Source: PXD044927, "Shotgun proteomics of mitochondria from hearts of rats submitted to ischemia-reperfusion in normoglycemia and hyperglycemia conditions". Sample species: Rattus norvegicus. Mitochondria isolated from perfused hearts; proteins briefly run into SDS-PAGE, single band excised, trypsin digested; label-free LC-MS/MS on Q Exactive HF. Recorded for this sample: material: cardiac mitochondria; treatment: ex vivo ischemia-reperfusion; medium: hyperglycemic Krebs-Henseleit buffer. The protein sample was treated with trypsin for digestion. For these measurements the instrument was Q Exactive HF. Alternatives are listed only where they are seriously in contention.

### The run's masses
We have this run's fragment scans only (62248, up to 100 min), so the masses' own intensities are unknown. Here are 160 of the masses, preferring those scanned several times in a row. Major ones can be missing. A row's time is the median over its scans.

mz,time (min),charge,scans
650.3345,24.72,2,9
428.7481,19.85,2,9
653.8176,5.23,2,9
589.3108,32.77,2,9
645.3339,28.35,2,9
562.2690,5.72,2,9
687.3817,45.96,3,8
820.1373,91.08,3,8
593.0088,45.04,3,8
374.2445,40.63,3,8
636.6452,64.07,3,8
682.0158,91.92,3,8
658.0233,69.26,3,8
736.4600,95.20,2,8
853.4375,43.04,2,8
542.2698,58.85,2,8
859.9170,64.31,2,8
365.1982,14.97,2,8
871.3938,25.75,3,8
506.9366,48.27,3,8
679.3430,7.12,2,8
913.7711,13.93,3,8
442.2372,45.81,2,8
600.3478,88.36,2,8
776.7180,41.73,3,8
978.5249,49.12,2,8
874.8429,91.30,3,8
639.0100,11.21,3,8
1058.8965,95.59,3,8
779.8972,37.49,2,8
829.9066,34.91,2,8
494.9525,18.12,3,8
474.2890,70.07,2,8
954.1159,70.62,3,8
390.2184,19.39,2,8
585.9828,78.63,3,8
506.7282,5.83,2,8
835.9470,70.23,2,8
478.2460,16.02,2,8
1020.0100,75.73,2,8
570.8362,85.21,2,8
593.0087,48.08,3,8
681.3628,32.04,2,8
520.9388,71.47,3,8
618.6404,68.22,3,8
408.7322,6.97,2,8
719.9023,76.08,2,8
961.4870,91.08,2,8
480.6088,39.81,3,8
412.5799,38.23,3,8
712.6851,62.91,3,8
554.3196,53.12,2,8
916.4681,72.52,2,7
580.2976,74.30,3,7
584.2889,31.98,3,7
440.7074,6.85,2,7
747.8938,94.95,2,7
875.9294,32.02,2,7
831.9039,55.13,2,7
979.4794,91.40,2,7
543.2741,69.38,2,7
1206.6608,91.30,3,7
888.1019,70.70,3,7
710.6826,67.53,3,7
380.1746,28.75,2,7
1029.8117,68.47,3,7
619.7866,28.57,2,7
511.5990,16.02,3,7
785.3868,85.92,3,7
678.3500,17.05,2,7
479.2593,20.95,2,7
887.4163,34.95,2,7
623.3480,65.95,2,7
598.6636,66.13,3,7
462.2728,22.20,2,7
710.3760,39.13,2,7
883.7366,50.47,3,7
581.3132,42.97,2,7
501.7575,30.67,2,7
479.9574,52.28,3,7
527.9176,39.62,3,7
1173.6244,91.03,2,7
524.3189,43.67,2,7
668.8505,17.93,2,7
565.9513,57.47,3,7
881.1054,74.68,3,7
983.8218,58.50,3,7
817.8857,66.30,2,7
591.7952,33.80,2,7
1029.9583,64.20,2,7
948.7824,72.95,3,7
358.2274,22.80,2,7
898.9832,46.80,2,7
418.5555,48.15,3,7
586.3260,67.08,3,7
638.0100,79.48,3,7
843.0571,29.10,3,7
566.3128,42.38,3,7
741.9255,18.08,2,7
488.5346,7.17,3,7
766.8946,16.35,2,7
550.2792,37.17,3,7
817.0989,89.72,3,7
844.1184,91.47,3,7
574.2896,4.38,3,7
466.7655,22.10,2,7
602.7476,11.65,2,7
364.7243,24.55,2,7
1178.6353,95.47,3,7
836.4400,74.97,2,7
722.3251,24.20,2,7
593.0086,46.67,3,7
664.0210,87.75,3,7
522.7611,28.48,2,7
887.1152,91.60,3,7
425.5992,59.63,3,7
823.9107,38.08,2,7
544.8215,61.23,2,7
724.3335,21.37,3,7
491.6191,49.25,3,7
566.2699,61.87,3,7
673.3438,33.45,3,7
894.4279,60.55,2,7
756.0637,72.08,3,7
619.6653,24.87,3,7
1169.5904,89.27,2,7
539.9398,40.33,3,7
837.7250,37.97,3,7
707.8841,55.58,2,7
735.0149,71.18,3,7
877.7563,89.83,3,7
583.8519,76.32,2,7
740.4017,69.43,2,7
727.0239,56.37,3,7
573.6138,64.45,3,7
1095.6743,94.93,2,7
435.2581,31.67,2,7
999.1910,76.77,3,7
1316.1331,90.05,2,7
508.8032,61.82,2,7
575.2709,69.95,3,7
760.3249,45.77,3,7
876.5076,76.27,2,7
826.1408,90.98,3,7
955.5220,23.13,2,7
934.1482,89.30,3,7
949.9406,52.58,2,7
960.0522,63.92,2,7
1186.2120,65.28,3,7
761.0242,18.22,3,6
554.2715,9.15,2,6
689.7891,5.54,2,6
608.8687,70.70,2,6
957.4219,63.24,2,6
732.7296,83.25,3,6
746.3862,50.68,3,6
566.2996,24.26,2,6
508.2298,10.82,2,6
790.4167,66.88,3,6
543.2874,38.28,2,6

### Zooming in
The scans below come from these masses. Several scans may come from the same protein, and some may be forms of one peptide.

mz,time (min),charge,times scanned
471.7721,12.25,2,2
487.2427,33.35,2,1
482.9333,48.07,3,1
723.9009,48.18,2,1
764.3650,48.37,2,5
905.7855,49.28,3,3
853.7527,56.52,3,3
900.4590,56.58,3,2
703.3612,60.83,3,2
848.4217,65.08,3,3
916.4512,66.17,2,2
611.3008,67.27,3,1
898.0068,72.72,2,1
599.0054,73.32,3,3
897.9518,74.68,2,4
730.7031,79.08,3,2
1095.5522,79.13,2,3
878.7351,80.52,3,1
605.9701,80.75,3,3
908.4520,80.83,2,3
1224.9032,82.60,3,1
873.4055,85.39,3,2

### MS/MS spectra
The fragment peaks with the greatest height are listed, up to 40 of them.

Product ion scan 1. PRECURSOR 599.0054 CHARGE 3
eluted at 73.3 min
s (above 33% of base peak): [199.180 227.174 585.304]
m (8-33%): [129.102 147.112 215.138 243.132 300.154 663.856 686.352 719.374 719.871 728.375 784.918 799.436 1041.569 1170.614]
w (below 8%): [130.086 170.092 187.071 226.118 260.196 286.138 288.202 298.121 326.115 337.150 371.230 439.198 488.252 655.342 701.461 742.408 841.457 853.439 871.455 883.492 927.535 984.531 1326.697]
Proposed peptides:
1. LLLEGVENKLTPC[Nethylmaleimide]LK 99%
Marked peaks: 147.112 is y1+ | 260.196 is y2+ | 488.252 is y3+ | 585.304 is y4+ | 686.352 is y5+ | 799.436 is y6+ | 927.535 is y7+ | 1041.569 is y8+ | 1170.614 is y9+ | 1326.697 is y11+ | 663.856 is y11++ | 728.375 is y12++ | 784.918 is y13++ | 841.457 is y14++ | 227.174 is b2+ | 129.102 is y1-H2O+ | 130.086 is y1-NH3+ | 655.342 is y11-NH3++ | 719.374 is y12-H2O++ | 199.180 is a2+ | 187.071 is internal-EG | 215.138 is internal-LT | 243.132 is internal-LE | 286.138 is internal-EGV | 298.121 is internal-PC[Nethylmaleimide]-CO | 300.154 is internal-LEG | 326.115 is internal-PC[Nethylmaleimide] | 439.198 is internal-PC[Nethylmaleimide]L | 719.871 is y12-H2O++ 13C

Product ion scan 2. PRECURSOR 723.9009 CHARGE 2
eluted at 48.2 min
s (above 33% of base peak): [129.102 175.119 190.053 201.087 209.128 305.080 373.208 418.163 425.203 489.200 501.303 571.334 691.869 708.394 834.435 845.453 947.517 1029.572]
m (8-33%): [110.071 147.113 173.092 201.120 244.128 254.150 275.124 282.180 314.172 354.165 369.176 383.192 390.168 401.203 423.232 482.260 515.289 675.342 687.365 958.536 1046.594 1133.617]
Proposed peptides:
1. AELSVIFADKPEK 90%
Marked peaks: 147.113 is y1+ | 373.208 is y3+ | 501.303 is y4+ | 687.365 is y6+ | 834.435 is y7+ | 947.517 is y8+ | 1046.594 is y9+ | 1133.617 is y10+ | 201.087 is b2+ | 314.172 is b3+ | 401.203 is b4+ | 129.102 is y1-H2O+ | 515.289 is y9-NH3++ | 383.192 is b4-H2O+ | 482.260 is b5-H2O+ | 173.092 is a2+

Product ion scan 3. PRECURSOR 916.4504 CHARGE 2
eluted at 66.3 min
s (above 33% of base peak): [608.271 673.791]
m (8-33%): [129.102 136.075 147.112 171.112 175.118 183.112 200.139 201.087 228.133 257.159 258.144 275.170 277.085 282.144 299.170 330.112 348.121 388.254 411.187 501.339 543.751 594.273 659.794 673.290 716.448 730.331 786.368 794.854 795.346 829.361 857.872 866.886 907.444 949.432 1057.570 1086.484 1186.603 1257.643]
Proposed peptides:
1. QVAEM[Oxidation]AEC[Nethylmaleimide]IGSALIQK 99%
Marked peaks: 147.112 is y1+ | 275.170 is y2+ | 388.254 is y3+ | 501.339 is y4+ | 1057.570 is y9+ | 1186.603 is y10+ | 1257.643 is y11+ | 228.133 is b2+ | 299.170 is b3+ | 129.102 is y1-H2O+ | 257.159 is y2-H2O+ | 258.144 is y2-NH3+ | 282.144 is b3-NH3+ | 411.187 is b4-NH3+ | 200.139 is a2+ | 907.444 is precursor-H2O++ | 330.112 is internal-AEM[Oxidation]-H2O | 348.121 is internal-AEM[Oxidation]

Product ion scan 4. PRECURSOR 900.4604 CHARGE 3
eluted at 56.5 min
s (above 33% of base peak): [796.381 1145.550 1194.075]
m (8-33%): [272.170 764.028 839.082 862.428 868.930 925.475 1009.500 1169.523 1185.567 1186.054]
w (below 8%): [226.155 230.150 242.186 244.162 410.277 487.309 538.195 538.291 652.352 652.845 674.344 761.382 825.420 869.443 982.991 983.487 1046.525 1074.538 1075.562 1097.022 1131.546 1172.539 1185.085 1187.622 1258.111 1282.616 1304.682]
Proposed peptides:
1. ALKPPC[Nethylmaleimide]DLSMQSVEVTGTTEGVRR 90%
Marked peaks: 487.309 is y4+ | 244.162 is y4++ | 538.291 is y10++ | 652.352 is y12++ | 825.420 is y15++ | 868.930 is y16++ | 925.475 is y17++ | 982.991 is y18++ | 1097.022 is y19++ | 1145.550 is y20++ | 1194.075 is y21++ | 796.381 is y21+++ | 1258.111 is y22++ | 839.082 is y22+++ | 410.277 is b4+ | 862.428 is b15++ | 1185.085 is b22++ | 1187.622 is y11-NH3+ | 1185.567 is y21-NH3++ | 983.487 is b18-NH3++ | 226.155 is internal-KP | 242.186 is internal-LK | 538.195 is internal-PPC[Nethylmaleimide]D

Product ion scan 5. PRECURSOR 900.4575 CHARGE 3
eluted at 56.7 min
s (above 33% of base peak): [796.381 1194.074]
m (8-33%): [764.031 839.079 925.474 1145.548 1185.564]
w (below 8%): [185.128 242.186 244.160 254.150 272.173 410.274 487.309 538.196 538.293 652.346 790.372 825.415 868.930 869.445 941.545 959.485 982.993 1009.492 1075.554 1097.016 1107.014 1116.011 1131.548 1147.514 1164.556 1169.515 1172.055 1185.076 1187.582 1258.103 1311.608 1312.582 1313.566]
Same precursor as scan 4 and at about the same time. Recurring here: that scan's y17++, y18++, y19++, y20++, y21++, y21+++, y22++ and y22+++.
Proposed peptides:
1. ALKPPC[Nethylmaleimide]DLSMQSVEVTGTTEGVRR 99%
Marked peaks: 487.309 is y4+ | 244.160 is y4++ | 538.293 is y10++ | 652.346 is y12++ | 825.415 is y15++ | 868.930 is y16++ | 925.474 is y17++ | 982.993 is y18++ | 1097.016 is y19++ | 1145.548 is y20++ | 1194.074 is y21++ | 796.381 is y21+++ | 1258.103 is y22++ | 839.079 is y22+++ | 185.128 is b2+ | 410.274 is b4+ | 1107.014 is b20++ | 1185.076 is b22++ | 959.485 is y9-NH3+ | 1187.582 is y11-NH3+ | 1185.564 is y21-NH3++ | 1164.556 is b10-NH3+ | 242.186 is internal-LK | 538.196 is internal-PPC[Nethylmaleimide]D

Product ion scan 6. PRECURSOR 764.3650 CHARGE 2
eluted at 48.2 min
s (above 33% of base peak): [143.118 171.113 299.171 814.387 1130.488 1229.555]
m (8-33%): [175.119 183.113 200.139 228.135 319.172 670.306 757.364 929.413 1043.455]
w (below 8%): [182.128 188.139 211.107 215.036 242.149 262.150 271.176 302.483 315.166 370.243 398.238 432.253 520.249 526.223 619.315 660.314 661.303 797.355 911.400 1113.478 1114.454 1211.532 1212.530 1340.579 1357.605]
Proposed peptides:
1. GIQVSNDGPC[Nethylmaleimide]LGSR 99%
Marked peaks: 175.119 is y1+ | 262.150 is y2+ | 319.172 is y3+ | 432.253 is y4+ | 660.314 is y5+ | 757.364 is y6+ | 814.387 is y7+ | 929.413 is y8+ | 1043.455 is y9+ | 1130.488 is y10+ | 1229.555 is y11+ | 1357.605 is y12+ | 171.113 is b2+ | 299.171 is b3+ | 398.238 is b4+ | 797.355 is y7-NH3+ | 911.400 is y8-H2O+ | 1212.530 is y11-NH3+ | 1340.579 is y12-NH3+ | 670.306 is y12-H2O++ | 143.118 is a2+ | 271.176 is a3+ | 370.243 is a4+ | 200.139 is internal-QV-CO | 228.135 is internal-QV | 242.149 is internal-IQ | 315.166 is internal-QVS

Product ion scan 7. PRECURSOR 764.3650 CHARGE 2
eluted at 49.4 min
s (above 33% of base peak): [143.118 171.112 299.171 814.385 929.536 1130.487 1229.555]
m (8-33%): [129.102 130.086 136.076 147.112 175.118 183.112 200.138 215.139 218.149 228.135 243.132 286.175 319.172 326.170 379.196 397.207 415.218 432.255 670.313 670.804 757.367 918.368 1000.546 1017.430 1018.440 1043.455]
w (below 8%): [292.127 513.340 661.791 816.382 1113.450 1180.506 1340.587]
The same precursor as scan 6. Recurring here: scan 6's y1+, y3+, y4+, y6+, y7+, y9+, y10+ and y11+.
Proposed peptides:
1. GIQVSNDGPC[Nethylmaleimide]LGSR 99%
Marked peaks: 175.118 is y1+ | 319.172 is y3+ | 432.255 is y4+ | 757.367 is y6+ | 814.385 is y7+ | 1043.455 is y9+ | 1130.487 is y10+ | 1229.555 is y11+ | 171.112 is b2+ | 299.171 is b3+ | 1113.450 is y10-NH3+ | 1340.587 is y12-NH3+ | 143.118 is a2+ | 200.138 is internal-QV-CO | 228.135 is internal-QV

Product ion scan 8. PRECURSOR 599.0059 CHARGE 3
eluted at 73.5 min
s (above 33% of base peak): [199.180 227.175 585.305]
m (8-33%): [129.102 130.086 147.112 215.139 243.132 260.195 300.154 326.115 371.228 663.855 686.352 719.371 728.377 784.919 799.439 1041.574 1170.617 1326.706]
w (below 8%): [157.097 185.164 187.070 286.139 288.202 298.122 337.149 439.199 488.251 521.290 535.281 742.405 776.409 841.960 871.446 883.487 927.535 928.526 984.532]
Same precursor as scan 1 and at about the same time. The peaks in common include that scan's y6+, y7+, y8+, y9+, y11+, y11++, y12++ and y13++.
Proposed peptides:
1. LLLEGVENKLTPC[Nethylmaleimide]LK 99%
Marked peaks: 147.112 is y1+ | 260.195 is y2+ | 488.251 is y3+ | 585.305 is y4+ | 686.352 is y5+ | 799.439 is y6+ | 927.535 is y7+ | 1041.574 is y8+ | 521.290 is y8++ | 1170.617 is y9+ | 1326.706 is y11+ | 663.855 is y11++ | 728.377 is y12++ | 784.919 is y13++ | 227.175 is b2+ | 129.102 is y1-H2O+ | 130.086 is y1-NH3+ | 719.371 is y12-H2O++ | 776.409 is y13-NH3++ | 199.180 is a2+ | 157.097 is internal-GV | 187.070 is internal-EG | 215.139 is internal-LT | 243.132 is internal-LE | 286.139 is internal-EGV | 298.122 is internal-PC[Nethylmaleimide]-CO | 300.154 is internal-LEG | 326.115 is internal-PC[Nethylmaleimide] | 439.199 is internal-PC[Nethylmaleimide]L

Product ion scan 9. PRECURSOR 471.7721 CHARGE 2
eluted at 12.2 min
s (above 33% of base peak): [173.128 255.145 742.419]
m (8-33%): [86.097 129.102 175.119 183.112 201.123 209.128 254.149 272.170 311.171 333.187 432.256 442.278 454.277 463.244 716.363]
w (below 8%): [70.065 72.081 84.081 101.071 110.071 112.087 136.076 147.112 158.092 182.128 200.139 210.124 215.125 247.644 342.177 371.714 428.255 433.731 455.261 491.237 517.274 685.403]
Proposed peptides:
1. ISNLKDPR 40%
Marked peaks: 175.119 is y1+ | 272.170 is y2+ | 742.419 is y6+ | 371.714 is y6++ | 201.123 is b2+ | 158.092 is y1-NH3+ | 255.145 is y2-NH3+ | 183.112 is b2-H2O+ | 173.128 is a2+ | 70.065 is P immonium | 84.081 is K-NH3 immonium | 86.097 is L/I immonium | 112.087 is R-NH3 immonium

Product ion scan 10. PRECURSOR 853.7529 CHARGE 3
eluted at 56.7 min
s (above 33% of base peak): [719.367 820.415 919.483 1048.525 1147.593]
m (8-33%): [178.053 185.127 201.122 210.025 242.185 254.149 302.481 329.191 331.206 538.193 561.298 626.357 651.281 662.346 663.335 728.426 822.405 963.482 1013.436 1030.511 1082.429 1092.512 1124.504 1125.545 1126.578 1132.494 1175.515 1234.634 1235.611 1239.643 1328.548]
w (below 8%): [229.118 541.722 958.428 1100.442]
Proposed peptides:
1. ALKPPC[Nethylmaleimide]DLSM[Oxidation]QSVEVTGTTEGVR 99%
Marked peaks: 331.206 is y3+ | 561.298 is y5+ | 662.346 is y6+ | 719.367 is y7+ | 820.415 is y8+ | 919.483 is y9+ | 1048.525 is y10+ | 1147.593 is y11+ | 1234.634 is y12+ | 185.127 is b2+ | 1030.511 is y10-H2O+ | 201.122 is internal-LS | 229.118 is internal-DL | 242.185 is internal-LK | 538.193 is internal-PPC[Nethylmaleimide]D | 651.281 is internal-PPC[Nethylmaleimide]DL

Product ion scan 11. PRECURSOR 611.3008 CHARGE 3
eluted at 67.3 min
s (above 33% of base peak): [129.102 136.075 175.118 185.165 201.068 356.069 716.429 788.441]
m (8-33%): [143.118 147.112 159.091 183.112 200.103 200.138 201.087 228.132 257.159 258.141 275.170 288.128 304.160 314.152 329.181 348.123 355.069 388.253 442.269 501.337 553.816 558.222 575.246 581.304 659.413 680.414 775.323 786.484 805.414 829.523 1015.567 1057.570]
The same neutral mass as scan 3, at another charge. The peaks in common include that scan's b2+, y1+, y2+, y3+, y4+ and y9+.
Proposed peptides:
1. QVAEM[Oxidation]AEC[Nethylmaleimide]IGSALIQK 99%
Marked peaks: 147.112 is y1+ | 275.170 is y2+ | 388.253 is y3+ | 501.337 is y4+ | 659.413 is y6+ | 716.429 is y7+ | 829.523 is y8+ | 1057.570 is y9+ | 228.132 is b2+ | 575.246 is b5+ | 775.323 is b7+ | 129.102 is y1-H2O+ | 257.159 is y2-H2O+ | 258.141 is y2-NH3+ | 558.222 is b5-NH3+ | 200.138 is a2+ | 329.181 is internal-IGSA | 348.123 is internal-AEM[Oxidation]

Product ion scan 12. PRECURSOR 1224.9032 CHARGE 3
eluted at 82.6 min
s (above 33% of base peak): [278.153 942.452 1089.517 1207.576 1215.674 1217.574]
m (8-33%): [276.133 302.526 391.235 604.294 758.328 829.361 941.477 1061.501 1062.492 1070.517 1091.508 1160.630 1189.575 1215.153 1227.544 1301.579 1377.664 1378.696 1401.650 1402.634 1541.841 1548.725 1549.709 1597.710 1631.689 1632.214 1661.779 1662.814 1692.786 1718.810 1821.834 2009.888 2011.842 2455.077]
Proposed peptides:
1. FRC[Nethylmaleimide]PEALFQPSFLGMESC[Nethylmaleimide]GIHETTFNSIMK picked at isotope +2 99%
Marked peaks: 278.153 is y2+ | 391.235 is y3+ | 941.477 is y8+ | 1070.517 is y9+ | 1207.576 is y10+ | 604.294 is y10++ | 1377.664 is y12+ | 1692.786 is y14+ | 1821.834 is y15+ | 2009.888 is y17+ | 1227.544 is y21++ | 758.328 is b5+ | 829.361 is b6+ | 942.452 is b7+ | 1089.517 is b8+ | 1217.574 is b9+ | 1401.650 is b11+ | 1548.725 is b12+ | 1718.810 is b14+ | 1189.575 is y10-H2O+ | 1632.214 is b27-NH3++ | 276.133 is internal-FQ

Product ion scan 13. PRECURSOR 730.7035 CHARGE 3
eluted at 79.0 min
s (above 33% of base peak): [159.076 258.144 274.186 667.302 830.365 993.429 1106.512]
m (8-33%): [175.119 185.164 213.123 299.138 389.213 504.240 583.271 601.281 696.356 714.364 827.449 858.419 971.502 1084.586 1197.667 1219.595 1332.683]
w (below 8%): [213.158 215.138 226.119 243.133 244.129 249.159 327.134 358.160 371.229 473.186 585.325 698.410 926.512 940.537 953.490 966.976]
Proposed peptides:
1. SAVLEDDKLLLYYYDDVR 99%
Marked peaks: 175.119 is y1+ | 274.186 is y2+ | 389.213 is y3+ | 504.240 is y4+ | 667.302 is y5+ | 830.365 is y6+ | 993.429 is y7+ | 1106.512 is y8+ | 1219.595 is y9+ | 1332.683 is y10+ | 966.976 is y15++ | 159.076 is b2+ | 258.144 is b3+ | 371.229 is b4+ | 858.419 is b8+ | 971.502 is b9+ | 1084.586 is b10+ | 1197.667 is b11+ | 953.490 is b9-H2O+ | 185.164 is internal-VL-CO | 213.158 is internal-VL | 215.138 is internal-LE-CO | 243.133 is internal-LE | 244.129 is internal-DK | 299.138 is internal-YY-CO | 327.134 is internal-YY | 358.160 is internal-LED | 473.186 is internal-LEDD

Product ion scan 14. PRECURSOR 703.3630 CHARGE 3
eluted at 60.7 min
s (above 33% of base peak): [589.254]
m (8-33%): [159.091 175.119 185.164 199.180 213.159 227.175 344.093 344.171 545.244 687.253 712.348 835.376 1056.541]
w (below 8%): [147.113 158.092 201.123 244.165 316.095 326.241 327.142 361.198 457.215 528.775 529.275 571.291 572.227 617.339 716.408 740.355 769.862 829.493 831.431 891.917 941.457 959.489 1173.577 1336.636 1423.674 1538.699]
Proposed peptides:
1. IIVIMDSYDNDLVERGQK 99%
Marked peaks: 147.113 is y1+ | 617.339 is y5+ | 716.408 is y6+ | 829.493 is y7+ | 1173.577 is y10+ | 1336.636 is y11+ | 1423.674 is y12+ | 712.348 is y12++ | 1538.699 is y13+ | 769.862 is y13++ | 835.376 is y14++ | 891.917 is y15++ | 941.457 is y16++ | 227.175 is b2+ | 326.241 is b3+ | 199.180 is a2+

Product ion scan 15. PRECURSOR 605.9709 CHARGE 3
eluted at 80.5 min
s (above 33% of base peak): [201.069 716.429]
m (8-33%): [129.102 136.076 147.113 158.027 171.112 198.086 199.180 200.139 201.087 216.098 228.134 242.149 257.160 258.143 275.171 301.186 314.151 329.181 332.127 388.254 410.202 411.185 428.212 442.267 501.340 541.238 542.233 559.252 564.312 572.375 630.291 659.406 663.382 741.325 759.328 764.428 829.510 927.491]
Against scan 11, this peptide measures about 15.99 Da lighter. Recurring here: that scan's b2+, y1+, y2+, y3+, y4+, y6+, y7+ and y8+. Shifted by that mass: that scan's b5+ to 559.252, b7+ to 759.328.
Proposed peptides:
1. QVAEMAEC[Nethylmaleimide]IGSALIQK 99%
Marked peaks: 147.113 is y1+ | 275.171 is y2+ | 388.254 is y3+ | 501.340 is y4+ | 572.375 is y5+ | 659.406 is y6+ | 716.429 is y7+ | 829.510 is y8+ | 228.134 is b2+ | 428.212 is b4+ | 559.252 is b5+ | 630.291 is b6+ | 759.328 is b7+ | 129.102 is y1-H2O+ | 257.160 is y2-H2O+ | 258.143 is y2-NH3+ | 410.202 is b4-H2O+ | 411.185 is b4-NH3+ | 541.238 is b5-H2O+ | 741.325 is b7-H2O+ | 200.139 is a2+ | 198.086 is internal-GSA-H2O | 201.087 is internal-AE | 216.098 is internal-GSA | 242.149 is internal-IQ | 329.181 is internal-IGSA | 332.127 is internal-AEM
Apparently also in the isolation window: LGIYTVLFER (2+), giving 171.112 is b2+ | 564.312 is y4+ | 663.382 is y5+ | 764.428 is y6+ | 927.491 is y7+

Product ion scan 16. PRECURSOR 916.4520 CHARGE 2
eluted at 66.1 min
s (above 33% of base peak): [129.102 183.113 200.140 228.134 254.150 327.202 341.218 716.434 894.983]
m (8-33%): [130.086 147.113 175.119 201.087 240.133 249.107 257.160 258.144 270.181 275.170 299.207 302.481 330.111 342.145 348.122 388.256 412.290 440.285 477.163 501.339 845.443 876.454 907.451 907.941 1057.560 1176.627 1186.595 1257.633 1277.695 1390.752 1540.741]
The same precursor as scan 3 and at about the same time. Recurring here: that scan's b2+, y1+, y2+, y3+, y4+, y9+, y10+ and y11+.
Proposed peptides:
1. QVAEM[Oxidation]AEC[Nethylmaleimide]IGSALIQK 99%
Marked peaks: 147.113 is y1+ | 275.170 is y2+ | 388.256 is y3+ | 501.339 is y4+ | 716.434 is y7+ | 1057.560 is y9+ | 1186.595 is y10+ | 1257.633 is y11+ | 228.134 is b2+ | 129.102 is y1-H2O+ | 130.086 is y1-NH3+ | 257.160 is y2-H2O+ | 258.144 is y2-NH3+ | 200.140 is a2+ | 907.451 is precursor-H2O++ | 907.941 is precursor-NH3++ | 330.111 is internal-AEM[Oxidation]-H2O | 348.122 is internal-AEM[Oxidation] | 477.163 is internal-EM[Oxidation]AE

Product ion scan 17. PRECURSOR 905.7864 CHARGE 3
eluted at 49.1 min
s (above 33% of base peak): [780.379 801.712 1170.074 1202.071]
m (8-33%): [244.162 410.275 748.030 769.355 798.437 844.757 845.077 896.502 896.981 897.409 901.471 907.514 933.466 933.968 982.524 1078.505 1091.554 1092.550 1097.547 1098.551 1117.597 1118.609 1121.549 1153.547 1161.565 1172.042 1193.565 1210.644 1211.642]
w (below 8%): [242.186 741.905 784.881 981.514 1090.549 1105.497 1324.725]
Relative to scan 4, this peptide measures about 15.98 Da heavier. Recurring here: scan 4's b4+ and y4++. Shifted by that mass, divided by the ion's charge: scan 4's y17++ to 933.466, y20++ to 1153.547, y21++ to 1202.071, y21+++ to 801.712.
Proposed peptides:
1. ALKPPC[Nethylmaleimide]DLSM[Oxidation]QSVEVTGTTEGVRR 60%
Marked peaks: 244.162 is y4++ | 933.466 is y17++ | 1153.547 is y20++ | 1202.071 is y21++ | 801.712 is y21+++ | 410.275 is b4+ | 901.471 is y17-CH4SO++ | 1121.549 is y20-CH4SO++ | 1170.074 is y21-CH4SO++ | 1193.565 is y21-NH3++ | 933.968 is y17++ 13C

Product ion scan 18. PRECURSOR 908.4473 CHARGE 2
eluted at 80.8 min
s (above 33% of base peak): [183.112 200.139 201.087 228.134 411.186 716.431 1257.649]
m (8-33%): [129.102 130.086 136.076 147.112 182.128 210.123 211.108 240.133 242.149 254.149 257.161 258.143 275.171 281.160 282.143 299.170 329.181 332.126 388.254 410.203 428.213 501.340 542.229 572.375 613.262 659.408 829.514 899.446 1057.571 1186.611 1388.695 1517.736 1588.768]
The same neutral mass as scan 15, at another charge and at about the same time. Recurring here: scan 15's y1+, y2+, y3+, y4+, y5+, y6+, y7+ and y8+.
Proposed peptides:
1. QVAEMAEC[Nethylmaleimide]IGSALIQK 90%
Marked peaks: 147.112 is y1+ | 275.171 is y2+ | 388.254 is y3+ | 501.340 is y4+ | 572.375 is y5+ | 659.408 is y6+ | 716.431 is y7+ | 829.514 is y8+ | 1057.571 is y9+ | 1186.611 is y10+ | 1257.649 is y11+ | 1388.695 is y12+ | 1517.736 is y13+ | 1588.768 is y14+ | 228.134 is b2+ | 299.170 is b3+ | 428.213 is b4+ | 129.102 is y1-H2O+ | 130.086 is y1-NH3+ | 257.161 is y2-H2O+ | 258.143 is y2-NH3+ | 210.123 is b2-H2O+ | 211.108 is b2-NH3+ | 281.160 is b3-H2O+ | 282.143 is b3-NH3+ | 410.203 is b4-H2O+ | 411.186 is b4-NH3+ | 542.229 is b5-NH3+ | 613.262 is b6-NH3+ | 200.139 is a2+ | 899.446 is precursor-H2O++ | 201.087 is internal-AE | 242.149 is internal-IQ | 329.181 is internal-IGSA | 332.126 is internal-AEM

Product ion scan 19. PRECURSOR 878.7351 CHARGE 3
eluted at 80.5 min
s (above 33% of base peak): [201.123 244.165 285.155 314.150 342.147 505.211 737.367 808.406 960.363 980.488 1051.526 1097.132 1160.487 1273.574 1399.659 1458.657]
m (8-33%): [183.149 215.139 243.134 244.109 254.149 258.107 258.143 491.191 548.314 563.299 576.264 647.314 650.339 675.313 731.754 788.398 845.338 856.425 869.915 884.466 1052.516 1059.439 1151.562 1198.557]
Proposed peptides:
1. LC[Nethylmaleimide]YVALDFEQEM[Oxidation]ATAASSSSLEK 99%
Marked peaks: 563.299 is y5+ | 650.339 is y6+ | 737.367 is y7+ | 808.406 is y8+ | 980.488 is y10+ | 1051.526 is y11+ | 1198.557 is y12+ | 342.147 is b2+ | 505.211 is b3+ | 675.313 is b5+ | 788.398 is b6+ | 258.143 is y2-H2O+ | 314.150 is a2+ | 215.139 is internal-LE-CO | 243.134 is internal-LE | 258.107 is internal-EQ | 491.191 is internal-C[Nethylmaleimide]YV
Apparently also in the isolation window: TVVGQITVDMMYGGMR (2+), giving 201.123 is b2+ | 1059.439 is y9+ | 1160.487 is y10+ | 1273.574 is y11+ | 1458.657 is y13+

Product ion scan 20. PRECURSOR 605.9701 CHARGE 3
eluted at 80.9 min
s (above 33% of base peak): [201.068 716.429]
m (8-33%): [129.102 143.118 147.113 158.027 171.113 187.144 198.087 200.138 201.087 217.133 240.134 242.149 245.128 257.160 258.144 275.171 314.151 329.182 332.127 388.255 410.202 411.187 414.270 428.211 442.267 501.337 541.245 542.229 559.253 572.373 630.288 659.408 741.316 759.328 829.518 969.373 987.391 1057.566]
The same precursor as scan 15 and at about the same time. Recurring here: scan 15's y1+, y2+, y3+, y4+, y5+, y6+, y7+ and y8+.
Proposed peptides:
1. QVAEMAEC[Nethylmaleimide]IGSALIQK 99%
Marked peaks: 147.113 is y1+ | 275.171 is y2+ | 388.255 is y3+ | 501.337 is y4+ | 572.373 is y5+ | 659.408 is y6+ | 716.429 is y7+ | 829.518 is y8+ | 1057.566 is y9+ | 428.211 is b4+ | 559.253 is b5+ | 630.288 is b6+ | 759.328 is b7+ | 987.391 is b8+ | 129.102 is y1-H2O+ | 257.160 is y2-H2O+ | 258.144 is y2-NH3+ | 410.202 is b4-H2O+ | 411.187 is b4-NH3+ | 541.245 is b5-H2O+ | 542.229 is b5-NH3+ | 741.316 is b7-H2O+ | 969.373 is b8-H2O+ | 200.138 is a2+ | 143.118 is internal-VA-CO | 171.113 is internal-VA | 201.087 is internal-AE | 242.149 is internal-IQ | 329.182 is internal-IGSA | 332.127 is internal-AEM

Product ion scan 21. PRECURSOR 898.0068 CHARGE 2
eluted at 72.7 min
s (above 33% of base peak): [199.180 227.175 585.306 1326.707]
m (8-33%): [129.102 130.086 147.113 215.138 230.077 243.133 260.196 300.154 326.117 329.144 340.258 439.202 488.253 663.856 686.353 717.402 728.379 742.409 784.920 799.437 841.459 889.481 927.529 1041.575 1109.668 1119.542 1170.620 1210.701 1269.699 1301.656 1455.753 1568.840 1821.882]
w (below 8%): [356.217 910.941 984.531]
The same neutral mass as scan 8, at another charge. The peaks in common include that scan's y6+, y7+, y8+, y9+, y11+, y11++, y12++ and y13++.
Proposed peptides:
1. LLLEGVENKLTPC[Nethylmaleimide]LK 99%
Marked peaks: 147.113 is y1+ | 260.196 is y2+ | 488.253 is y3+ | 585.306 is y4+ | 686.353 is y5+ | 799.437 is y6+ | 927.529 is y7+ | 1041.575 is y8+ | 1170.620 is y9+ | 1326.707 is y11+ | 663.856 is y11++ | 1455.753 is y12+ | 728.379 is y12++ | 1568.840 is y13+ | 784.920 is y13++ | 841.459 is y14++ | 227.175 is b2+ | 340.258 is b3+ | 1210.701 is b11+ | 129.102 is y1-H2O+ | 130.086 is y1-NH3+ | 199.180 is a2+ | 215.138 is internal-LT | 243.133 is internal-LE | 300.154 is internal-LEG | 326.117 is internal-PC[Nethylmaleimide] | 356.217 is internal-LLE | 439.202 is internal-PC[Nethylmaleimide]L

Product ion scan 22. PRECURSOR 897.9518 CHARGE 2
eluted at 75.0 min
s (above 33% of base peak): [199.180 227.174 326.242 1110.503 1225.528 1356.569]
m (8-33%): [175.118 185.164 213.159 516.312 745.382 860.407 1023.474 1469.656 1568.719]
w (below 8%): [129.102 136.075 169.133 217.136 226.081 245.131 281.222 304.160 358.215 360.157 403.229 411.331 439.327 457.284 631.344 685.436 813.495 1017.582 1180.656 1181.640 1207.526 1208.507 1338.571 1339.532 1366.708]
Relative to scan 14, the neutral mass is about 313.18 Da lighter. Shared peaks include scan 14's b2+ and b3+. Moved by the same mass: scan 14's y5+ to 304.160 (y2+ here), y6+ to 403.229 (y3+ here), y7+ to 516.312 (y4+ here), y10+ to 860.407 (y7+ here), y11+ to 1023.474 (y8+ here).
Proposed peptides:
1. IIVIMDSYDNDLVER 99%
Marked peaks: 175.118 is y1+ | 304.160 is y2+ | 403.229 is y3+ | 516.312 is y4+ | 631.344 is y5+ | 745.382 is y6+ | 860.407 is y7+ | 1023.474 is y8+ | 1110.503 is y9+ | 1225.528 is y10+ | 1356.569 is y11+ | 1469.656 is y12+ | 1568.719 is y13+ | 227.174 is b2+ | 326.242 is b3+ | 439.327 is b4+ | 1207.526 is y10-H2O+ | 1208.507 is y10-NH3+ | 1339.532 is y11-NH3+ | 199.180 is a2+ | 411.331 is a4+ | 185.164 is internal-IV-CO | 213.159 is internal-IV | 217.136 is internal-IM-CO | 245.131 is internal-IM | 360.157 is internal-IMD | 457.284 is internal-IVIM | 136.075 is Y immonium

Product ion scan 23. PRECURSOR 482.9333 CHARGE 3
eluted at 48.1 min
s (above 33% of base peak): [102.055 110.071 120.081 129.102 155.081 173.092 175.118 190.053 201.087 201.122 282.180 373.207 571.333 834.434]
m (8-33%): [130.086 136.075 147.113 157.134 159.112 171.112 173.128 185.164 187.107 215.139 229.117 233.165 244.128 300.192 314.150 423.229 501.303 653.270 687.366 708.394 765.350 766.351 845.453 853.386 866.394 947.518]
The same neutral mass as scan 2, in a different charge state and at about the same time. Shared peaks include that scan's b2+, y1+, y3+, y4+, y6+, y7+ and y8+.
Proposed peptides:
1. AELSVIFADKPEK 99%
Marked peaks: 147.113 is y1+ | 373.207 is y3+ | 187.107 is y3++ | 501.303 is y4+ | 687.366 is y6+ | 834.434 is y7+ | 947.518 is y8+ | 201.087 is b2+ | 129.102 is y1-H2O+ | 130.086 is y1-NH3+ | 173.092 is a2+ | 282.180 is internal-LSV-H2O | 300.192 is internal-LSV | 102.055 is E immonium | 120.081 is F immonium

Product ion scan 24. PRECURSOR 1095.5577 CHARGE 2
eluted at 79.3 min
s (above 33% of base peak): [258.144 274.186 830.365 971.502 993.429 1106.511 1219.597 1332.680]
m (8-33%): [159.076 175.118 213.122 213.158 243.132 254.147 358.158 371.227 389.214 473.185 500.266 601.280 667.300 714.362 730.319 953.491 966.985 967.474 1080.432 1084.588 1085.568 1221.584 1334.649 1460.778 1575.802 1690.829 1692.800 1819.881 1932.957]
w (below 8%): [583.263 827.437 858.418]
The same neutral mass as scan 13, in a different charge state and at about the same time. Recurring here: that scan's y3+, y5+, y6+, y7+, y8+, y9+, y10+ and y15++.
Proposed peptides:
1. SAVLEDDKLLLYYYDDVR 90%
Marked peaks: 175.118 is y1+ | 274.186 is y2+ | 389.214 is y3+ | 667.300 is y5+ | 830.365 is y6+ | 993.429 is y7+ | 1106.511 is y8+ | 1219.597 is y9+ | 1332.680 is y10+ | 1460.778 is y11+ | 1575.802 is y12+ | 1690.829 is y13+ | 1819.881 is y14+ | 1932.957 is y15+ | 966.985 is y15++ | 159.076 is b2+ | 258.144 is b3+ | 371.227 is b4+ | 500.266 is b5+ | 730.319 is b7+ | 858.418 is b8+ | 971.502 is b9+ | 1084.588 is b10+ | 953.491 is b9-H2O+ | 213.158 is internal-VL | 243.132 is internal-LE | 358.158 is internal-LED | 473.185 is internal-LEDD

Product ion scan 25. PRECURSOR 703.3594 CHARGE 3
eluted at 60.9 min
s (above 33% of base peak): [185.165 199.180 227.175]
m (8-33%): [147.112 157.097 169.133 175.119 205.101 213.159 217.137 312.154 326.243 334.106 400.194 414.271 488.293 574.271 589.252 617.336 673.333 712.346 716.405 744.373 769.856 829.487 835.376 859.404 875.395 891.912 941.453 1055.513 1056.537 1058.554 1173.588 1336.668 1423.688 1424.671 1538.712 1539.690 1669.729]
Same precursor as scan 14 and at about the same time. Recurring here: scan 14's y10+, y12+, y12++, y13+, y13++, y14++, y15++ and y16++.
Proposed peptides:
1. IIVIMDSYDNDLVERGQK 99%
Marked peaks: 147.112 is y1+ | 488.293 is y4+ | 617.336 is y5+ | 716.405 is y6+ | 829.487 is y7+ | 1058.554 is y9+ | 1173.588 is y10+ | 1423.688 is y12+ | 712.346 is y12++ | 1538.712 is y13+ | 769.856 is y13++ | 1669.729 is y14+ | 835.376 is y14++ | 891.912 is y15++ | 941.453 is y16++ | 227.175 is b2+ | 326.243 is b3+ | 199.180 is a2+ | 185.165 is internal-IV-CO | 213.159 is internal-IV | 334.106 is internal-MDS

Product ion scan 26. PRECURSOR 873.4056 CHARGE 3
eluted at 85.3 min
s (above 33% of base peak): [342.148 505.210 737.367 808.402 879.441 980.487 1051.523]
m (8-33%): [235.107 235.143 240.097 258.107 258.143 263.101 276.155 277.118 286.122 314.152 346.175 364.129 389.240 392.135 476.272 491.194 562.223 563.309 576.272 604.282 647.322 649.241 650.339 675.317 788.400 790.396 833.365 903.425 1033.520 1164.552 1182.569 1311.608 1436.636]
Relative to scan 19, the neutral mass is about 15.99 Da lighter. Shared peaks include that scan's b5+, b6+, y5+, y6+, y7+, y8+, y10+ and y11+. Moved by the same mass: that scan's y12+ to 1182.569.
Proposed peptides:
1. LC[Nethylmaleimide]YVALDFEQEMATAASSSSLEK 99%
Marked peaks: 276.155 is y2+ | 389.240 is y3+ | 476.272 is y4+ | 563.309 is y5+ | 650.339 is y6+ | 737.367 is y7+ | 808.402 is y8+ | 879.441 is y9+ | 980.487 is y10+ | 1051.523 is y11+ | 1182.569 is y12+ | 1311.608 is y13+ | 342.148 is b2+ | 505.210 is b3+ | 604.282 is b4+ | 675.317 is b5+ | 788.400 is b6+ | 903.425 is b7+ | 1436.636 is b11+ | 258.143 is y2-H2O+ | 790.396 is y8-H2O+ | 1033.520 is y11-H2O+ | 1164.552 is y12-H2O+ | 314.152 is a2+ | 647.322 is a5+ | 235.107 is internal-DF-CO | 240.097 is internal-EQ-H2O | 258.107 is internal-EQ | 263.101 is internal-DF | 277.118 is internal-FE | 491.194 is internal-C[Nethylmaleimide]YV

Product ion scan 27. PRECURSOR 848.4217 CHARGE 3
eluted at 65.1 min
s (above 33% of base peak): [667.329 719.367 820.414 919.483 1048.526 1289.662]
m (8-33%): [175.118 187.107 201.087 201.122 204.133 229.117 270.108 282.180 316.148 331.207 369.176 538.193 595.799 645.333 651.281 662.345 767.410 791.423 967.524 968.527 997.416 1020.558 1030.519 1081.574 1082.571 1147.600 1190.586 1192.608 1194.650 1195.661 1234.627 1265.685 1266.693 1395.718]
Compared with scan 10, the neutral mass is about 15.99 Da lighter. Shared peaks include scan 10's y3+, y6+, y7+, y8+, y9+, y10+, y11+ and y12+.
Proposed peptides:
1. ALKPPC[Nethylmaleimide]DLSMQSVEVTGTTEGVR 90%
Marked peaks: 175.118 is y1+ | 331.207 is y3+ | 662.345 is y6+ | 719.367 is y7+ | 820.414 is y8+ | 919.483 is y9+ | 1048.526 is y10+ | 1147.600 is y11+ | 1234.627 is y12+ | 1030.519 is y10-H2O+ | 187.107 is internal-SV | 201.122 is internal-LS | 229.117 is internal-DL | 316.148 is internal-DLS | 538.193 is internal-PPC[Nethylmaleimide]D | 651.281 is internal-PPC[Nethylmaleimide]DL

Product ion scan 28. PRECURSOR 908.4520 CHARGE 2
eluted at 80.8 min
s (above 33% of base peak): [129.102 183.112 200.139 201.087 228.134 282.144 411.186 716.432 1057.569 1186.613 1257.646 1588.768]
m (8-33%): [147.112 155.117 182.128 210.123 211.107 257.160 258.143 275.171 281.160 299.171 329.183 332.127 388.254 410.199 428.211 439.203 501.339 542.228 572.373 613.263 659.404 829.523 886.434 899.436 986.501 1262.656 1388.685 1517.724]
The same neutral mass as scan 20, at another charge and at about the same time. Recurring here: scan 20's y1+, y2+, y3+, y4+, y5+, y6+, y7+ and y9+.
Proposed peptides:
1. QVAEMAEC[Nethylmaleimide]IGSALIQK 99%
Marked peaks: 147.112 is y1+ | 275.171 is y2+ | 388.254 is y3+ | 501.339 is y4+ | 572.373 is y5+ | 659.404 is y6+ | 716.432 is y7+ | 1057.569 is y9+ | 1186.613 is y10+ | 1257.646 is y11+ | 1388.685 is y12+ | 1517.724 is y13+ | 1588.768 is y14+ | 228.134 is b2+ | 299.171 is b3+ | 428.211 is b4+ | 129.102 is y1-H2O+ | 257.160 is y2-H2O+ | 258.143 is y2-NH3+ | 210.123 is b2-H2O+ | 211.107 is b2-NH3+ | 281.160 is b3-H2O+ | 282.144 is b3-NH3+ | 410.199 is b4-H2O+ | 411.186 is b4-NH3+ | 542.228 is b5-NH3+ | 613.263 is b6-NH3+ | 200.139 is a2+ | 899.436 is precursor-H2O++ | 201.087 is internal-AE | 329.183 is internal-IGSA | 332.127 is internal-AEM

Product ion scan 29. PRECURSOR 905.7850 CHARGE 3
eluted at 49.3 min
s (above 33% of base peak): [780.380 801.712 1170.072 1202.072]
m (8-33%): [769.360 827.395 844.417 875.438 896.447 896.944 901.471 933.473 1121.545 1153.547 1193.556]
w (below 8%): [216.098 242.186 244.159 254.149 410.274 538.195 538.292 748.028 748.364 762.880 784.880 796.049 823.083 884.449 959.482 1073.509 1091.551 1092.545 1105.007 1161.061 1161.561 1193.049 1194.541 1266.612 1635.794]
Relative to scan 4, the neutral mass is about 15.97 Da heavier. Recurring here: scan 4's b4+, y4++ and y10++. Moved by the same mass, divided by the ion's charge: that scan's b22++ to 1193.049, y17++ to 933.473, y19++ to 1105.007, y20++ to 1153.547, y21++ to 1202.072.
Proposed peptides:
1. ALKPPC[Nethylmaleimide]DLSM[Oxidation]QSVEVTGTTEGVRR 90%
Marked peaks: 244.159 is y4++ | 538.292 is y10++ | 933.473 is y17++ | 1105.007 is y19++ | 1153.547 is y20++ | 1202.072 is y21++ | 801.712 is y21+++ | 410.274 is b4+ | 1193.049 is b22++ | 959.482 is y9-NH3+ | 901.471 is y17-CH4SO++ | 1121.545 is y20-CH4SO++ | 1170.072 is y21-CH4SO++ | 1193.556 is y21-NH3++ | 884.449 is precursor-CH4SO+++ | 538.195 is internal-PPC[Nethylmaleimide]D

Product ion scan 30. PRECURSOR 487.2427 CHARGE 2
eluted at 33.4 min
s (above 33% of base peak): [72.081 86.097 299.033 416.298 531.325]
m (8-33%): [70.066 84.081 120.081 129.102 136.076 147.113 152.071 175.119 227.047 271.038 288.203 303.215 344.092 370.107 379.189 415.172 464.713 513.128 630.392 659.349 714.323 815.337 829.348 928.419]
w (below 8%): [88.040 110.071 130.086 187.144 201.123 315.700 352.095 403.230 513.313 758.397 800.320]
Proposed peptides:
1. C[Nethylmaleimide]DVDIRK 99%
Marked peaks: 147.113 is y1+ | 303.215 is y2+ | 416.298 is y3+ | 531.325 is y4+ | 630.392 is y5+ | 315.700 is y5++ | 344.092 is b2+ | 129.102 is y1-H2O+ | 130.086 is y1-NH3+ | 513.313 is y4-H2O+ | 72.081 is V immonium | 84.081 is K-NH3 immonium | 86.097 is L/I immonium | 88.040 is D immonium

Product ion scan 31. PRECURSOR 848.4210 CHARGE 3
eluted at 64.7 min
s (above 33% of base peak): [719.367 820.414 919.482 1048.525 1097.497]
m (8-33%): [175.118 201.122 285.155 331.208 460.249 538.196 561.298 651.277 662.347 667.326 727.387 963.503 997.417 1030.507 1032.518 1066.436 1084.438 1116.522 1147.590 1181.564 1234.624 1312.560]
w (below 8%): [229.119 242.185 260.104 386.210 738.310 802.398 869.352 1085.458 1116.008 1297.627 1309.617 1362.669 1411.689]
Same precursor as scan 27 and at about the same time. The peaks in common include scan 27's y3+, y6+, y7+, y8+, y9+, y10+, y11+ and y12+.
Proposed peptides:
1. ALKPPC[Nethylmaleimide]DLSMQSVEVTGTTEGVR 99%
Marked peaks: 175.118 is y1+ | 331.208 is y3+ | 460.249 is y4+ | 561.298 is y5+ | 662.347 is y6+ | 719.367 is y7+ | 820.414 is y8+ | 919.482 is y9+ | 1048.525 is y10+ | 1147.590 is y11+ | 1234.624 is y12+ | 1116.008 is y20++ | 963.503 is b8+ | 1181.564 is b10+ | 1309.617 is b11+ | 802.398 is y8-H2O+ | 1030.507 is y10-H2O+ | 1032.518 is b9-H2O+ | 201.122 is internal-LS | 229.119 is internal-DL | 242.185 is internal-LK | 260.104 is internal-MQ | 538.196 is internal-PPC[Nethylmaleimide]D | 651.277 is internal-PPC[Nethylmaleimide]DL | 738.310 is internal-PPC[Nethylmaleimide]DLS

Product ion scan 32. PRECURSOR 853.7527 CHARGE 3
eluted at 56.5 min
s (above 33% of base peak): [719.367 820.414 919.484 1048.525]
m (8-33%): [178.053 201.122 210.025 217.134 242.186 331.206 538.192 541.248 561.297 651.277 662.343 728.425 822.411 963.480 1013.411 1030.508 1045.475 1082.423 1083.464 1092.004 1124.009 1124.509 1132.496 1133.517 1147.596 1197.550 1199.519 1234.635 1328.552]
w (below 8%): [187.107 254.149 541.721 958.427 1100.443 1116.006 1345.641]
The same precursor as scan 10 and at about the same time. Shared peaks include scan 10's y5+, y6+, y7+, y8+, y9+, y10+, y11+ and y12+.
Proposed peptides:
1. ALKPPC[Nethylmaleimide]DLSM[Oxidation]QSVEVTGTTEGVR 99%
Marked peaks: 331.206 is y3+ | 561.297 is y5+ | 662.343 is y6+ | 719.367 is y7+ | 820.414 is y8+ | 919.484 is y9+ | 1048.525 is y10+ | 1147.596 is y11+ | 1234.635 is y12+ | 1124.009 is y20++ | 963.480 is b8+ | 1197.550 is b10+ | 1030.508 is y10-H2O+ | 1345.641 is y13-NH3+ | 187.107 is internal-SV | 201.122 is internal-LS | 242.186 is internal-LK | 538.192 is internal-PPC[Nethylmaleimide]D | 651.277 is internal-PPC[Nethylmaleimide]DL | 1124.509 is y20++ 13C

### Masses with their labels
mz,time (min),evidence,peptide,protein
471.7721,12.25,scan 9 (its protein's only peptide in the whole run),ISNLKDPR (only a guess),"Tcea3, if the peptide is right (rests on one peptide)"
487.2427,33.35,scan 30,C[Nethylmaleimide]DVDIRK,Actg1 (or a close relative)
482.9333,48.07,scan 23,AELSVIFADKPEK,Acsl1
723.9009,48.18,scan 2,AELSVIFADKPEK,Acsl1
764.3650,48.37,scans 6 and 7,GIQVSNDGPC[Nethylmaleimide]LGSR,Acsl1
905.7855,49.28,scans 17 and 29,ALKPPC[Nethylmaleimide]DLSM[Oxidation]QSVEVTGTTEGVRR,Acsl1
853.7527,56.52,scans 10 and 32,ALKPPC[Nethylmaleimide]DLSM[Oxidation]QSVEVTGTTEGVR,Acsl1
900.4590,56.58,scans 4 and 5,ALKPPC[Nethylmaleimide]DLSMQSVEVTGTTEGVRR,Acsl1
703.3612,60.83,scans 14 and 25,IIVIMDSYDNDLVERGQK,Acsl1
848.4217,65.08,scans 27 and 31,ALKPPC[Nethylmaleimide]DLSMQSVEVTGTTEGVR,Acsl1
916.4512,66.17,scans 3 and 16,QVAEM[Oxidation]AEC[Nethylmaleimide]IGSALIQK,Acsl1
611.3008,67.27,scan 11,QVAEM[Oxidation]AEC[Nethylmaleimide]IGSALIQK,Acsl1
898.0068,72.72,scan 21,LLLEGVENKLTPC[Nethylmaleimide]LK,Acsl1
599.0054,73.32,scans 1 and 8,LLLEGVENKLTPC[Nethylmaleimide]LK,Acsl1
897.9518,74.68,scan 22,IIVIMDSYDNDLVER,Acsl1
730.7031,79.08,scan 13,SAVLEDDKLLLYYYDDVR,Acsl1
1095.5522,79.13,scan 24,SAVLEDDKLLLYYYDDVR,Acsl1
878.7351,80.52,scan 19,LC[Nethylmaleimide]YVALDFEQEM[Oxidation]ATAASSSSLEK,Actg1 (or a close relative)
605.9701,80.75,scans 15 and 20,QVAEMAEC[Nethylmaleimide]IGSALIQK,Acsl1
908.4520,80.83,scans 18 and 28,QVAEMAEC[Nethylmaleimide]IGSALIQK,Acsl1
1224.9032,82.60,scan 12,FRC[Nethylmaleimide]PEALFQPSFLGMESC[Nethylmaleimide]GIHETTFNSIMK picked at isotope +2,Actg1 (or a close relative)
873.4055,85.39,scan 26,LC[Nethylmaleimide]YVALDFEQEMATAASSSSLEK,Actg1 (or a close relative)

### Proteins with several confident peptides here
- Scans 1, 2, 3, 4, 5, 6, 7, 8, 10, 11, 13, 14, 15, 16, 18, 20, 21, 22, 23, 24, 25, 27, 28, 29, 31 and 32: 9 peptides of Long-chain-fatty-acid--CoA ligase 1 (Acsl1, P18163). These scans cover residues 50-91, 100-113, 126-141, 194-206 and 209-241 of its 699 residues. Scan 17 may belong here too.
- Scans 12, 19, 26 and 30: 3 peptides of Actin, cytoplasmic 2 (Actg1, P63259). These scans cover residues 216-238 and 255-291 of its 375 residues. Each could also come from a close relative.